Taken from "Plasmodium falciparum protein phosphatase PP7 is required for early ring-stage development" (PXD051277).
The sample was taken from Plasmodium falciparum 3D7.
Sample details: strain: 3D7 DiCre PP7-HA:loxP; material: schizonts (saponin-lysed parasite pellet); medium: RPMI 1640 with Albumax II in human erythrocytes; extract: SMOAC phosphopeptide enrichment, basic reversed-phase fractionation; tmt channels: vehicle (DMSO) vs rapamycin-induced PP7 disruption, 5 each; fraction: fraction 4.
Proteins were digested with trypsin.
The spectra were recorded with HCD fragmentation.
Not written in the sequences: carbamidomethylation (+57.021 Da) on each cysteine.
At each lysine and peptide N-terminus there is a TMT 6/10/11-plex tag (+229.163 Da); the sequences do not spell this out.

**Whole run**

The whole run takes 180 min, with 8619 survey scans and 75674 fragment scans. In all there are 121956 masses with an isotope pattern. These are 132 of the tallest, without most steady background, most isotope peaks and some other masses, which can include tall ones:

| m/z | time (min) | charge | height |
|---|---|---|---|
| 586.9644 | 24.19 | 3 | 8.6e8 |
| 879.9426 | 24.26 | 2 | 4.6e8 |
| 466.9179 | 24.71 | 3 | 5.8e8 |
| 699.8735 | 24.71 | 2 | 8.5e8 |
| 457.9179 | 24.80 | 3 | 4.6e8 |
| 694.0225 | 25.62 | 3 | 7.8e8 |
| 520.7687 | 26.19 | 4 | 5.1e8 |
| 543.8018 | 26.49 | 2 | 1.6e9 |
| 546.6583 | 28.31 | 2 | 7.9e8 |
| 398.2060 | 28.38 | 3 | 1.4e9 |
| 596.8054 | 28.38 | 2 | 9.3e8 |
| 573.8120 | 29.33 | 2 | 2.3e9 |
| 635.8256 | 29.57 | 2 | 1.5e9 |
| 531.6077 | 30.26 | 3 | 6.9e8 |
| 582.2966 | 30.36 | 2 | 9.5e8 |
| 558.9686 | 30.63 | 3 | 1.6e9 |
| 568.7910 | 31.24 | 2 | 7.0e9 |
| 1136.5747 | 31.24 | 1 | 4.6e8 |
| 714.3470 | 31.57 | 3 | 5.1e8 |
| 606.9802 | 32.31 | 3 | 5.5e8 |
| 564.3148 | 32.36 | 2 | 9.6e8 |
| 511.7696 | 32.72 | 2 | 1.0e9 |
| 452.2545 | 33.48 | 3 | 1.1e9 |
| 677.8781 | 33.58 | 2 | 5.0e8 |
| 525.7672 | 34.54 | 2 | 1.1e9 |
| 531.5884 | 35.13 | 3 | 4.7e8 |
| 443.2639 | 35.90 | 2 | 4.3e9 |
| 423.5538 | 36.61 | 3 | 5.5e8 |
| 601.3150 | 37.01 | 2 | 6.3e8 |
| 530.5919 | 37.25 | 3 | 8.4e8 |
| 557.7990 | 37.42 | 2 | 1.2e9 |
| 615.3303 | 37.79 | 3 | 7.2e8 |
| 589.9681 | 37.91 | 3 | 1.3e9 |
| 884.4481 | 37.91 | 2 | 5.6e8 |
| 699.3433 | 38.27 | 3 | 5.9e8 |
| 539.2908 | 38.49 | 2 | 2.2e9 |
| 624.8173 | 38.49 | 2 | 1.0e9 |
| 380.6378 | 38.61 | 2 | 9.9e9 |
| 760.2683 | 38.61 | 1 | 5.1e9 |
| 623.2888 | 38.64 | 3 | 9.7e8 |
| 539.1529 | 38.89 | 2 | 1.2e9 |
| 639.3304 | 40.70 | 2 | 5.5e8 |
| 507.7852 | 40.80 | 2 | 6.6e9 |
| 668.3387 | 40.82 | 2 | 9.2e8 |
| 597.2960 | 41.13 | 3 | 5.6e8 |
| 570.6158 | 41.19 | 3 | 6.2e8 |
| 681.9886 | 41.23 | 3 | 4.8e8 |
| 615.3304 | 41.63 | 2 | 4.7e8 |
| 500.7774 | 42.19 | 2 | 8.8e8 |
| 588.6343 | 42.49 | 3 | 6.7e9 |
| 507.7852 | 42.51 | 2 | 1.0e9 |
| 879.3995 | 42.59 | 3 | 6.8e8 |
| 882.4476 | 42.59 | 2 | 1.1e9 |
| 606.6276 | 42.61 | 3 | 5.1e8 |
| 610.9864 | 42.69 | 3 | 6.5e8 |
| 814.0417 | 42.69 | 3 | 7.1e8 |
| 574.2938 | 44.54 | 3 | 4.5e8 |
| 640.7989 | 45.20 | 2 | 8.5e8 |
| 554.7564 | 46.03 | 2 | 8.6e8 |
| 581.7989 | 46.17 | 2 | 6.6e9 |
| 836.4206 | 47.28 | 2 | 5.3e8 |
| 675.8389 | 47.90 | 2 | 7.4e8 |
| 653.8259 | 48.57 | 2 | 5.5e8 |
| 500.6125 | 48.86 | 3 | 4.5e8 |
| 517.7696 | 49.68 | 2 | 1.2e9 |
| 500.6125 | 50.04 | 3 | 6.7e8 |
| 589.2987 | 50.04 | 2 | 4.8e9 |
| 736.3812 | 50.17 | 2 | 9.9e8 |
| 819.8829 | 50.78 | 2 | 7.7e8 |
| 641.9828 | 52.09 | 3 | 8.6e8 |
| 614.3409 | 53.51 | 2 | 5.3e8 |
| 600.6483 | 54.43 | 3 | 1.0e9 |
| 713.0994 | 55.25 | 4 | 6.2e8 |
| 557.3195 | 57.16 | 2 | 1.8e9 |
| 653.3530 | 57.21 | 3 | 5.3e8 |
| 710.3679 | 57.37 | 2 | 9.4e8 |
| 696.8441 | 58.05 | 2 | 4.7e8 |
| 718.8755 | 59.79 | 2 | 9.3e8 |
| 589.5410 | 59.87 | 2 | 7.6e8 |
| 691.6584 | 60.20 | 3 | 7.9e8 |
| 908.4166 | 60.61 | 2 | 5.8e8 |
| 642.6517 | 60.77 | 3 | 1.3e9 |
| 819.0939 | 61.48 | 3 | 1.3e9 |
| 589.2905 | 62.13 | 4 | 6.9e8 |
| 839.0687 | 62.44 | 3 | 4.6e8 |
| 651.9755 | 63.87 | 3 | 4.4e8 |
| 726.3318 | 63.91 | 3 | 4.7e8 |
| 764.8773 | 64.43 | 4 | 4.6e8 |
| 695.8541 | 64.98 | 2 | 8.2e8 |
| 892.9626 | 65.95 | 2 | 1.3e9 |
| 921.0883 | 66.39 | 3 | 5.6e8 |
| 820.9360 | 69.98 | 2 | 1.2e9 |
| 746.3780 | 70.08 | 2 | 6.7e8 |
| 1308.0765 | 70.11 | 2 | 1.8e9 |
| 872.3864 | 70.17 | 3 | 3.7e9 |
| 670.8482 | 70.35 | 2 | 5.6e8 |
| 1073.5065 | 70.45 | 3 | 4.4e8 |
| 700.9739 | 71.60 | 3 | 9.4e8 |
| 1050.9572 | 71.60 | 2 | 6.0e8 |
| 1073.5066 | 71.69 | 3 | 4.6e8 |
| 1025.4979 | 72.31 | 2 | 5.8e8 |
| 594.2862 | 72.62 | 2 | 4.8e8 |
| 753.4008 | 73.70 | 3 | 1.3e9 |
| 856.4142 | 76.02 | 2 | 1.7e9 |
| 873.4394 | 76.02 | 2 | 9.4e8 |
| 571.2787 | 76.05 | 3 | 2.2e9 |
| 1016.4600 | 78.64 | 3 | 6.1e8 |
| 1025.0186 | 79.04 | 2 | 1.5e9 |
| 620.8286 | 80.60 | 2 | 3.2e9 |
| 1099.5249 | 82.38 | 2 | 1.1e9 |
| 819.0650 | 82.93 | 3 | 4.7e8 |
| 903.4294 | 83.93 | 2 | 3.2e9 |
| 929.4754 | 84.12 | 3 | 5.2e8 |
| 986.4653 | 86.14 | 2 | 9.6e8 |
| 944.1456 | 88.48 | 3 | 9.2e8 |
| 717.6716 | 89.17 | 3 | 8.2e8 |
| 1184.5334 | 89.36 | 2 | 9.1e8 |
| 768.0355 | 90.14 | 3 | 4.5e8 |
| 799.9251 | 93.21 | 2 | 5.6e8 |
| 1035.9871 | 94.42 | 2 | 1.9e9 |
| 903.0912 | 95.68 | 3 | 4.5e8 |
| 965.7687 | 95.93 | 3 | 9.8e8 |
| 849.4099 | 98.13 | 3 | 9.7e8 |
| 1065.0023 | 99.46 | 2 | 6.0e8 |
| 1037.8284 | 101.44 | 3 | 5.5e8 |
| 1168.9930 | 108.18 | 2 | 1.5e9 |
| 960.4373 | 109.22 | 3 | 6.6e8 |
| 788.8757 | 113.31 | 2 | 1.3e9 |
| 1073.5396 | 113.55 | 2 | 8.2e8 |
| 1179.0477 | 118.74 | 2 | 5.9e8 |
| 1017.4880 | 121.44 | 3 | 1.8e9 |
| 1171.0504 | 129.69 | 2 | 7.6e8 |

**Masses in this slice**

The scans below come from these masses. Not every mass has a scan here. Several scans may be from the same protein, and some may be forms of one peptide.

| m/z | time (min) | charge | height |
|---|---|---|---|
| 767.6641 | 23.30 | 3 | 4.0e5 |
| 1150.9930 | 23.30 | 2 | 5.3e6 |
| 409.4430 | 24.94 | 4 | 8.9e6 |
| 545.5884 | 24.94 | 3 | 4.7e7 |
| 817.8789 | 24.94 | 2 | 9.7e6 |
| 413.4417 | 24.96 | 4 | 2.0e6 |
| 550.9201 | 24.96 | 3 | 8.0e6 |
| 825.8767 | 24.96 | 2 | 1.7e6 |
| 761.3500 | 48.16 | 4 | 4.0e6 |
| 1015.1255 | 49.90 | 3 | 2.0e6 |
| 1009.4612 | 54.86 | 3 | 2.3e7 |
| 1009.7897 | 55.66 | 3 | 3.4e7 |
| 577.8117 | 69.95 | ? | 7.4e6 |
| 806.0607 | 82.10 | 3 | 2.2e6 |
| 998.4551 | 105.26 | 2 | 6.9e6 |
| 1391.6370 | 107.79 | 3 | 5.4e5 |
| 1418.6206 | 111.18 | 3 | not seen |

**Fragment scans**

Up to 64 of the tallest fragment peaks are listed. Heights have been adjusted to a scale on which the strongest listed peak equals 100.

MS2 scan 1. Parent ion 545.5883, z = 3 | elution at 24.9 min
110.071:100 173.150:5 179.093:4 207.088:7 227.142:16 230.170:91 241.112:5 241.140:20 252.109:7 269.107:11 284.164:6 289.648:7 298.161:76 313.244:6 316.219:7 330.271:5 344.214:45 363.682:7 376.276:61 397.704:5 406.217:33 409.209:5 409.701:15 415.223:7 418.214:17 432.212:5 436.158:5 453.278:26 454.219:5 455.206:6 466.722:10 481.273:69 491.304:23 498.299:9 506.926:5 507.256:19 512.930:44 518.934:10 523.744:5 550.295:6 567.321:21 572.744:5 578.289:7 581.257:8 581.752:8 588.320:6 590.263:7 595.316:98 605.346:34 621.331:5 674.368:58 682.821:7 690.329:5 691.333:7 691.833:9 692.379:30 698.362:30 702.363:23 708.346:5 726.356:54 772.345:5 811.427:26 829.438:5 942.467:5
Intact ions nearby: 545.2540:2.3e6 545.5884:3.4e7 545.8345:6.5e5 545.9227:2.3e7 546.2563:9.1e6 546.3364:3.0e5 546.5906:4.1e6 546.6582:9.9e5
Ion assignments: y1 (376.276), y2 (491.304), y3 (605.346), y4 (772.345), y5++ (455.206), b1 (344.214), b2 (481.273), b2++ (241.140), b3 (595.316), b3++ (298.161), b4 (726.356), b4++ (363.682), b5++ (432.212), y3-NH3 (588.320), y4-H3PO4 (674.368), y5-H3PO4 (811.427), y5-H3PO4++ (406.217), y6-H3PO4 (942.467), b3-NH3 (578.289), b3-NH3++ (289.648), b4-H2O (708.346), b6-H3PO4++ (466.722), b7-H3PO4++ (523.744), b8-H3PO4++ (581.257), a1 (316.219), a2 (453.278), a3 (567.321), a4 (698.362), parent-H3PO4+++ (512.930), int. MH-CO (241.112), int. HN (252.109), int. MH (269.107), imm H (110.071), tag ion (230.170)
Candidate sequences:
* NHNMHS[+79.9663]NDK 99%
Source protein: Kelch domain-containing protein, putative (PF3D7_1468100, Q8IKF6)

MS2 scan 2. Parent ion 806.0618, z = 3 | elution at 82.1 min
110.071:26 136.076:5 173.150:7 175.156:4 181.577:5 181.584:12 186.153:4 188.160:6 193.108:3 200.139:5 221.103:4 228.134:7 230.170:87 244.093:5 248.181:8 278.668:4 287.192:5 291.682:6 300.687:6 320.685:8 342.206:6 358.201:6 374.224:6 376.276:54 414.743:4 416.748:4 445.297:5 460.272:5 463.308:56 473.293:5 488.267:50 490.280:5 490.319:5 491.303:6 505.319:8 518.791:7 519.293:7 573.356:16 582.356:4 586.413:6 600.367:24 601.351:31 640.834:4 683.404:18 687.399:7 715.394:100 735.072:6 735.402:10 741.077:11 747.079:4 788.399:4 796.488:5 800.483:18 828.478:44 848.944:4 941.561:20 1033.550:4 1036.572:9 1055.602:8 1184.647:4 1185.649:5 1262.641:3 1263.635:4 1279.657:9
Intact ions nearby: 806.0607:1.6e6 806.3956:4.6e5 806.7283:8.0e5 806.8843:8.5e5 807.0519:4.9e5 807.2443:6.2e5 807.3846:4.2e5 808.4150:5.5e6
Ion assignments: y1 (376.276), y2 (463.308), y3 (600.367), y3++ (300.687), b1 (287.192), b2 (374.224), b3 (488.267), b4 (601.351), b5 (715.394), b6 (828.478), b7 (941.561), b8 (1055.602), b9 (1184.647), y2-H2O (445.297), y3-H2O (582.356), y3-H2O++ (291.682), y4-H3PO4 (683.404), y4-H3PO4++ (342.206), y5-H3PO4 (796.488), a3 (460.272), a4 (573.356), a5 (687.399), a6 (800.483), int. NI-CO (200.139), int. NI (228.134), int. NE (244.093), imm H (110.071), tag ion (230.170), b9 isotope (1185.649)
Candidate sequences:
* GSNINIINEGS[+79.9663]NLT[+79.9663]HSK 99%
Source protein: Kelch domain-containing protein, putative (PF3D7_1468100, Q8IKF6)

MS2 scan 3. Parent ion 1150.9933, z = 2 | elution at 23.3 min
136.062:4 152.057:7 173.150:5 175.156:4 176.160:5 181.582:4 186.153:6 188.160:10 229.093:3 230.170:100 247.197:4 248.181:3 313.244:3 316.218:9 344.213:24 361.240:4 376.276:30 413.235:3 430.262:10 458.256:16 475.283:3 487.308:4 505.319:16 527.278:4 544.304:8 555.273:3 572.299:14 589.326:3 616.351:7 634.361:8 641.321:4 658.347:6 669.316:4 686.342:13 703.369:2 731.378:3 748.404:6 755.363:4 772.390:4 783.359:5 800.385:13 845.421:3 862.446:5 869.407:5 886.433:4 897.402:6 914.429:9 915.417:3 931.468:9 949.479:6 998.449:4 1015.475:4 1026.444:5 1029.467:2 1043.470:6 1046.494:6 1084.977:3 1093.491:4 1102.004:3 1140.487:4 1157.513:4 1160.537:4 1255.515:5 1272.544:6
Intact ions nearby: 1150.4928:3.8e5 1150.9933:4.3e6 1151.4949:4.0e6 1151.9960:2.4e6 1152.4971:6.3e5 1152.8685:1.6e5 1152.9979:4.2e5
Ion assignments: y1 (376.276), y2 (505.319), y3 (634.361), y4 (748.404), y5 (862.446), b1 (344.213), b2 (458.256), b3 (572.299), b4 (686.342), b5 (800.385), b6 (914.429), b7 (1043.470), b8 (1157.513), b9 (1272.544), y2-H2O (487.308), y3-H2O (616.351), y4-NH3 (731.378), y5-NH3 (845.421), y6-H3PO4 (931.468), y7-H3PO4 (1046.494), y8-H3PO4 (1160.537), b3-NH3 (555.273), b4-NH3 (669.316), b5-NH3 (783.359), b6-NH3 (897.402), b7-NH3 (1026.444), b8-NH3 (1140.487), b9-NH3 (1255.515), a1 (316.218), a2 (430.262), a3 (544.304), a4 (658.347), a5 (772.390), a6 (886.433), a7 (1015.475), parent-H3PO4++ (1102.004), int. NN (229.093), tag ion (230.170)
Candidate sequences:
* NNNNNNENDS[+79.9663]NNEEK 99%
Source protein: Kelch domain-containing protein, putative (PF3D7_1468100, Q8IKF6)

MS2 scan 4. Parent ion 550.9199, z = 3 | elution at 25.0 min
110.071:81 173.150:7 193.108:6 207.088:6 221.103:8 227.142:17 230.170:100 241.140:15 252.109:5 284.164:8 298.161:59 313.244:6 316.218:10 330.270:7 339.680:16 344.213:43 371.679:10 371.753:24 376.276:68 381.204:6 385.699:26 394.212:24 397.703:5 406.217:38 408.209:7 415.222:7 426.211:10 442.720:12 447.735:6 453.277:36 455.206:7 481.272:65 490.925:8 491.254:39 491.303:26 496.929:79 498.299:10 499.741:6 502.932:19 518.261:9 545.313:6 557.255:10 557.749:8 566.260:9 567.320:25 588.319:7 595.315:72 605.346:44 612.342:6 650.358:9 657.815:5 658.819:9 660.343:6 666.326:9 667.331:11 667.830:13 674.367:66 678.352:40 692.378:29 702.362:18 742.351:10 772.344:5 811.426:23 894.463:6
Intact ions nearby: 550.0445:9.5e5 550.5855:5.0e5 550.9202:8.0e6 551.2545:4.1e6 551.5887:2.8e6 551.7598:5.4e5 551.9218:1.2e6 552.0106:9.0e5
Relative to scan 1, this peptide measures about 15.99 Da heavier. Shared peaks include that scan's b2++, b3, b3++, y1, y2, y3, y4 and y5++. Moved by the same mass, divided by the ion's charge: that scan's b4 to 742.351, b4++ to 371.679.
Ion assignments: y1 (376.276), y2 (491.303), y3 (605.346), y4 (772.344), y5++ (455.206), b1 (344.213), b2 (481.272), b2++ (241.140), b3 (595.315), b3++ (298.161), b4 (742.351), b4++ (371.679), y3-NH3 (588.319), y4-H3PO4 (674.367), y5-H3PO4 (811.426), y5-H3PO4++ (406.217), b4-CH4SO (678.352), a1 (316.218), a2 (453.277), a3 (567.320), parent-H3PO4+++ (518.261), int. HN (252.109), imm H (110.071), tag ion (230.170)
Candidate sequences:
* NHNM[+15.9949]HS[+79.9663]NDK 99%
Source protein: Kelch domain-containing protein, putative (PF3D7_1468100, Q8IKF6)

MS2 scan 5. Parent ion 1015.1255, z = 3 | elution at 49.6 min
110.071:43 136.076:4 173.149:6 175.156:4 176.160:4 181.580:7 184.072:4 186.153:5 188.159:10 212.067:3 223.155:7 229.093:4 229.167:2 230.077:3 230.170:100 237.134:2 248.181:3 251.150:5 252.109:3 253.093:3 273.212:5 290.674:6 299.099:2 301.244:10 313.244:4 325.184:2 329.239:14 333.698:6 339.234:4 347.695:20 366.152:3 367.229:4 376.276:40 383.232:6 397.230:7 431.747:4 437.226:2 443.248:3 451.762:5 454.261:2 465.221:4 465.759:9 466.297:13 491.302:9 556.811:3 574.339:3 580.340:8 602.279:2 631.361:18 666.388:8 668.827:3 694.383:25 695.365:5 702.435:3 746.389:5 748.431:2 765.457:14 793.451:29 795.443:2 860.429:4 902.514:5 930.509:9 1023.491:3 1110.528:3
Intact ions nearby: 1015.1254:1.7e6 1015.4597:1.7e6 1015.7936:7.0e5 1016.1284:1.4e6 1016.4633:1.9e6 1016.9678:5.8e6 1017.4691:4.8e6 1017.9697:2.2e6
Ion assignments: y1 (376.276), y2 (491.302), y4 (695.365), b1 (329.239), b2 (466.297), b3 (580.340), b3++ (290.674), b4 (694.383), b4++ (347.695), b5 (793.451), b5++ (397.230), b6 (930.509), b6++ (465.759), y3-CH4SO (574.339), y4-CH4SO (631.361), y5-CH4SO (746.389), y6-CH4SO (860.429), y7-CH4SO (1023.491), y8-CH4SO (1110.528), b8-H2O++ (556.811), a1 (301.244), a4 (666.388), a5 (765.457), a6 (902.514), int. HI-CO (223.155), int. NN (229.093), int. ND (230.077), int. VH (237.134), int. HI (251.150), int. HN (252.109), int. HNN (366.152), int. HNNV (465.221), imm H (110.071), imm Y (136.076), tag ion (230.170)
Candidate sequences:
* VHNNVHISANS[+79.9663]NDGTSYNN[+0.9840]GM[+15.9949]DK 45%
* VHNNVHIS[+79.9663]ANSNDGTSYNNGM[+15.9949]DK at M+1 5%
* VHNNVHISANS[+79.9663]N[+0.9840]DGTSYNNGM[+15.9949]DK 5%
* VHNNVHISAN[+0.9840]S[+79.9663]NDGTSYNNGM[+15.9949]DK 5%
Source protein: Kelch domain-containing protein, putative (PF3D7_1468100, Q8IKF6), if the peptide is right

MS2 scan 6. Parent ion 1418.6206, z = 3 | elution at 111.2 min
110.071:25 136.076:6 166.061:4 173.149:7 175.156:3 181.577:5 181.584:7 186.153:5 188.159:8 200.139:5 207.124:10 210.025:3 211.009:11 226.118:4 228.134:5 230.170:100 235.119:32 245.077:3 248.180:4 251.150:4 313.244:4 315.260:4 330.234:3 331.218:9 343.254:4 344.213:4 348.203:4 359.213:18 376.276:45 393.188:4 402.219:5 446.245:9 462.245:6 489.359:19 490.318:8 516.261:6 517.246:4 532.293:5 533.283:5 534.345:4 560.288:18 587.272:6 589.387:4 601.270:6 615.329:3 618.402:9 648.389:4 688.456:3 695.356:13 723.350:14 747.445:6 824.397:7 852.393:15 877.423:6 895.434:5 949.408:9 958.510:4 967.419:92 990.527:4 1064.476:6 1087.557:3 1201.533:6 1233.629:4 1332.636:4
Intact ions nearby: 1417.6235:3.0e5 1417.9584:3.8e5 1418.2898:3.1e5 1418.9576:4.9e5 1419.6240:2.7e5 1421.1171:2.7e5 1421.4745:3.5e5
Ion assignments: y1 (376.276), y3 (534.345), y4 (648.389), b1 (343.254), b7 (958.510), b8 (1087.557), b10 (1332.636), a1 (315.260), imm H (110.071), imm Y (136.076), tag ion (230.170)
Candidate sequences:
* IN[+0.9840]GTNIDEMNHIENQLNS[+79.9663]S[+79.9663]NNQLNDDNYNASK at M+1 50%
Source protein: Kelch domain-containing protein, putative (PF3D7_1468100, Q8IKF6), if the peptide is right

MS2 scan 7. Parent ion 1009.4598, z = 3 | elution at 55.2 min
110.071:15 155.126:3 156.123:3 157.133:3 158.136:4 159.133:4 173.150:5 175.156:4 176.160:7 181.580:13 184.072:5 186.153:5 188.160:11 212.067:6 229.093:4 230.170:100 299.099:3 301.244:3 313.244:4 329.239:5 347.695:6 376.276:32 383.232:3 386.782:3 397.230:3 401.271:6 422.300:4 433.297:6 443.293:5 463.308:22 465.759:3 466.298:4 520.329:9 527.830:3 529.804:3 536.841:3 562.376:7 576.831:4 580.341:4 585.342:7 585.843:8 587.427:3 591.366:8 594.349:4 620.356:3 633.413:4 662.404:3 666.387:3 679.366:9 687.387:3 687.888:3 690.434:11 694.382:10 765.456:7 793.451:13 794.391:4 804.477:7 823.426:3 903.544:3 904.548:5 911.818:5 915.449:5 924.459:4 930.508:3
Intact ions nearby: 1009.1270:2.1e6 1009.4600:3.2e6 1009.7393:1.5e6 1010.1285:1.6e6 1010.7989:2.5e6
Ion assignments: y1 (376.276), y4 (679.366), b1 (329.239), b2 (466.298), b3 (580.341), b4 (694.382), b4++ (347.695), b5 (793.451), b5++ (397.230), b6 (930.508), b6++ (465.759), a1 (301.244), a4 (666.387), a5 (765.456), imm H (110.071), tag ion (230.170)
Candidate sequences:
* VHNNVHISANSNDGTS[+79.9663]YNNGMDK 20%
* VHNNVHISANSNDGTSY[+79.9663]NNGMDK 20%
* VHNNVHISANSNDGT[+79.9663]SYNNGMDK 10%
* VHNNVHISANS[+79.9663]NDGTSYNNGMDK 10%
Localization is not certain.
Source protein: Kelch domain-containing protein, putative (PF3D7_1468100, Q8IKF6), if the peptide is right

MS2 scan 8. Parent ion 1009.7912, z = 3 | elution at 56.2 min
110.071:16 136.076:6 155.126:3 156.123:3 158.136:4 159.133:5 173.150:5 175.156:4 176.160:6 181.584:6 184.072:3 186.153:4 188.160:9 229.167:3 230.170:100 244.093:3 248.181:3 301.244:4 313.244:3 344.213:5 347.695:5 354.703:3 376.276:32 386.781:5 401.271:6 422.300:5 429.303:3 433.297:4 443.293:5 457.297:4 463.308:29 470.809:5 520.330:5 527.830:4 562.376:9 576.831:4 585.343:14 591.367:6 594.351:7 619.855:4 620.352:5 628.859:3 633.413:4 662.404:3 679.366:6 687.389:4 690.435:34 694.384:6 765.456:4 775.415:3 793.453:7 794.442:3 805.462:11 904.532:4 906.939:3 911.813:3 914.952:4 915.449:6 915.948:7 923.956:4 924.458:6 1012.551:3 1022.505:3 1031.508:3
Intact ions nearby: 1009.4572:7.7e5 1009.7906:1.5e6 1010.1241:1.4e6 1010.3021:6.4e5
Ion assignments: y1 (376.276), y4 (679.366), b4 (694.384), b4++ (347.695), b5 (793.453), a1 (301.244), a5 (765.456), imm H (110.071), imm Y (136.076), tag ion (230.170)
Candidate sequences:
* VHNNVHIS[+79.9663]ANSNDGTSYNN[+0.9840]GMDK 30%
Source protein: Kelch domain-containing protein, putative (PF3D7_1468100, Q8IKF6), if the peptide is right

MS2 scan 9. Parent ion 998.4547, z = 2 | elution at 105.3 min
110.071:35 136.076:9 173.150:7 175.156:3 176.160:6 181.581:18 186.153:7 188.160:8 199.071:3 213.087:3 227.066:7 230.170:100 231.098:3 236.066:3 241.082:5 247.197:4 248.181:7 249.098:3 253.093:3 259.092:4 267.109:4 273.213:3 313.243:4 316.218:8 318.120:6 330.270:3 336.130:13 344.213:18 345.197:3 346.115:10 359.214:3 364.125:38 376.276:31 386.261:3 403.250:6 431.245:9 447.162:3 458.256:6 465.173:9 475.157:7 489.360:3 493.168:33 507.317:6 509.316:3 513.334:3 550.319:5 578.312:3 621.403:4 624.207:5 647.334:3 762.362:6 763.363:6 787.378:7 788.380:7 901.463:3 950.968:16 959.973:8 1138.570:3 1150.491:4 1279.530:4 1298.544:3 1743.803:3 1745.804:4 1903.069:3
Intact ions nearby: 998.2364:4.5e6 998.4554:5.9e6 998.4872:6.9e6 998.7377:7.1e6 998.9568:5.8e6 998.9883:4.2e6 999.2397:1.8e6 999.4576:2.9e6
Ion assignments: y1 (376.276), y2 (507.317), b1 (344.213), b2 (431.245), b3 (578.312), b4-H3PO4 (647.334), b5-H3PO4 (762.362), a1 (316.218), a2 (403.250), a3 (550.319), tag ion (230.170)
Candidate sequences:
* NSFS[+79.9663]DEEEELMK 99%
Source protein: Kelch domain-containing protein, putative (PF3D7_1468100, Q8IKF6)

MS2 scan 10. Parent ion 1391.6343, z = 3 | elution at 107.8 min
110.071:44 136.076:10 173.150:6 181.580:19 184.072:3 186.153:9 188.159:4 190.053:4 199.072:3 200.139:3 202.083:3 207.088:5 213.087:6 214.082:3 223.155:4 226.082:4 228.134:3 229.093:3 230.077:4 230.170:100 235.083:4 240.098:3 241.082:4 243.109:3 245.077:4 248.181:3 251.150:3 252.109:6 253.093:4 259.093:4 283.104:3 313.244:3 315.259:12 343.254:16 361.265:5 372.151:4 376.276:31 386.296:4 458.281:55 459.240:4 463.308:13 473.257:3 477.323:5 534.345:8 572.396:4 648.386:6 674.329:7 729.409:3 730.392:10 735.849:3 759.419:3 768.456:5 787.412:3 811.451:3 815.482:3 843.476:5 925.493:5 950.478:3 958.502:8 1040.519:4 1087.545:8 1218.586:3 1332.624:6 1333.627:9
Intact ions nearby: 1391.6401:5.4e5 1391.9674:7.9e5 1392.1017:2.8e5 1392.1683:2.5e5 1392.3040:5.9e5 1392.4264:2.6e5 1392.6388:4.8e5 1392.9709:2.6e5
Ion assignments: y1 (376.276), y2 (463.308), y3 (534.345), y4 (648.386), y5 (811.451), y6 (925.493), y7 (1040.519), b1 (343.254), b2 (458.281), b5 (730.392), b6 (843.476), b7 (958.502), b8 (1087.545), b9 (1218.586), b10 (1332.624), a1 (315.259), a6 (815.482), int. SN-H2O (184.072), int. NI-CO (200.139), int. SN (202.083), int. HI-CO (223.155), int. NI (228.134), int. NN (229.093), int. ND (230.077), int. NQ (243.109), int. DE (245.077), int. HI (251.150), int. NH (252.109), int. ENQ (372.151), imm H (110.071), imm Y (136.076), tag ion (230.170), b10 isotope (1333.627)
Candidate sequences:
* IN[+0.9840]GTNIDEMNHIENQLNS[+79.9663]SNNQLNDDNYNASK 90%
Source protein: Kelch domain-containing protein, putative (PF3D7_1468100, Q8IKF6)

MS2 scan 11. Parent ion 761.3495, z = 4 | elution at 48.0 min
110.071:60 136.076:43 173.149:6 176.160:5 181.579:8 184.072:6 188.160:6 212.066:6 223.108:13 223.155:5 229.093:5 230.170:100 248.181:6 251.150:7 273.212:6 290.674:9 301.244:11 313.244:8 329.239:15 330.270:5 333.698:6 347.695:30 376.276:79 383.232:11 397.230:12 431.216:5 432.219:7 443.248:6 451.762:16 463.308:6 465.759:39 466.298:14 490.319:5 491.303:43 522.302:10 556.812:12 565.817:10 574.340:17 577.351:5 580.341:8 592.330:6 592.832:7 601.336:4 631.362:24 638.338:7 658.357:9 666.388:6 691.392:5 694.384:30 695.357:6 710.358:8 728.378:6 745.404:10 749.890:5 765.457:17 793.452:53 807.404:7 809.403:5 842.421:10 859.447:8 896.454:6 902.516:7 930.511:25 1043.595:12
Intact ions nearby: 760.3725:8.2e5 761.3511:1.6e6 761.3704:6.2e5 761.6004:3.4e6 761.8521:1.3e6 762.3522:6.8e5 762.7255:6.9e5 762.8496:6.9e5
Ion assignments: y1 (376.276), y2 (491.303), y3 (638.338), y4 (695.357), y5 (809.403), b1 (329.239), b2 (466.298), b3 (580.341), b3++ (290.674), b4 (694.384), b4++ (347.695), b5 (793.452), b5++ (397.230), b6 (930.511), b6++ (465.759), b7 (1043.595), b7++ (522.302), b8++ (565.817), b9++ (601.336), b10++ (658.357), y3-CH4SO (574.340), y4-CH4SO (631.362), y5-CH4SO (745.404), y6-CH4SO (859.447), b8-H2O++ (556.812), b9-H2O++ (592.330), b12-H3PO4++ (749.890), b13-H3PO4++ (807.404), a1 (301.244), a4 (666.388), a5 (765.457), a6 (902.516), int. HI-CO (223.155), int. NN (229.093), int. HI (251.150), imm H (110.071), imm Y (136.076), tag ion (230.170), b9-H2O++ isotope (592.832)
Candidate sequences:
* VHNNVHISANS[+79.9663]NDGTSYNNGM[+15.9949]DK 80%
* VHNNVHIS[+79.9663]ANSNDGTSYNNGM[+15.9949]DK 15%
Localization is not certain.
Source protein: Kelch domain-containing protein, putative (PF3D7_1468100, Q8IKF6)

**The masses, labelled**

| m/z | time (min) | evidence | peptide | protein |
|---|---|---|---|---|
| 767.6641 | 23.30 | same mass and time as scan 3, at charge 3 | NNNNNNENDS[+79.9663]NNEEK | Kelch domain-containing protein, putative (Q8IKF6) |
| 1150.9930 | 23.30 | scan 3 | NNNNNNENDS[+79.9663]NNEEK | Kelch domain-containing protein, putative (Q8IKF6) |
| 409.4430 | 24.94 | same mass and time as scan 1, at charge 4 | NHNMHS[+79.9663]NDK | Kelch domain-containing protein, putative (Q8IKF6) |
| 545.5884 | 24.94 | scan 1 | NHNMHS[+79.9663]NDK | Kelch domain-containing protein, putative (Q8IKF6) |
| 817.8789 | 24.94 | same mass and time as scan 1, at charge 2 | NHNMHS[+79.9663]NDK | Kelch domain-containing protein, putative (Q8IKF6) |
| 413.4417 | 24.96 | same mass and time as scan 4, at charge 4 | NHNM[+15.9949]HS[+79.9663]NDK | Kelch domain-containing protein, putative (Q8IKF6) |
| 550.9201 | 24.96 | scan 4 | NHNM[+15.9949]HS[+79.9663]NDK | Kelch domain-containing protein, putative (Q8IKF6) |
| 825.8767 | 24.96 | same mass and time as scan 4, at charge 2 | NHNM[+15.9949]HS[+79.9663]NDK | Kelch domain-containing protein, putative (Q8IKF6) |
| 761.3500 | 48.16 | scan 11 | VHNNVHISANS[+79.9663]NDGTSYNNGM[+15.9949]DK (site uncertain) | Kelch domain-containing protein, putative (Q8IKF6) |
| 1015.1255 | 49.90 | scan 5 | VHNNVHISANS[+79.9663]NDGTSYNN[+0.9840]GM[+15.9949]DK (only a guess) | Kelch domain-containing protein, putative (Q8IKF6), if the peptide is right |
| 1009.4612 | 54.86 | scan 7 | VHNNVHISANSNDGTS[+79.9663]YNNGMDK (only a guess) | Kelch domain-containing protein, putative (Q8IKF6), if the peptide is right |
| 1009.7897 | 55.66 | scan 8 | VHNNVHIS[+79.9663]ANSNDGTSYNN[+0.9840]GMDK (only a guess) | Kelch domain-containing protein, putative (Q8IKF6), if the peptide is right |
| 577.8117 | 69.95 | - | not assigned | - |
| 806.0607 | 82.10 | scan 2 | GSNINIINEGS[+79.9663]NLT[+79.9663]HSK | Kelch domain-containing protein, putative (Q8IKF6) |
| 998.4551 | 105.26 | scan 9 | NSFS[+79.9663]DEEEELMK | Kelch domain-containing protein, putative (Q8IKF6) |
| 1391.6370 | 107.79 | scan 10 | IN[+0.9840]GTNIDEMNHIENQLNS[+79.9663]SNNQLNDDNYNASK | Kelch domain-containing protein, putative (Q8IKF6) |
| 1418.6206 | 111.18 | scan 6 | IN[+0.9840]GTNIDEMNHIENQLNS[+79.9663]S[+79.9663]NNQLNDDNYNASK at M+1 (uncertain) | Kelch domain-containing protein, putative (Q8IKF6), if the peptide is right |

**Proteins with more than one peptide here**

- Scans 1, 2, 3, 4, 9, 10 and 11: 6 peptides of Kelch domain-containing protein, putative (PF3D7_1468100, Q8IKF6). These scans cover residues 4-35, 195-211, 764-775, 1032-1054, 1077-1085 and 1428-1442 of its 2558 residues. Scans 5, 6, 7 and 8 may belong here too.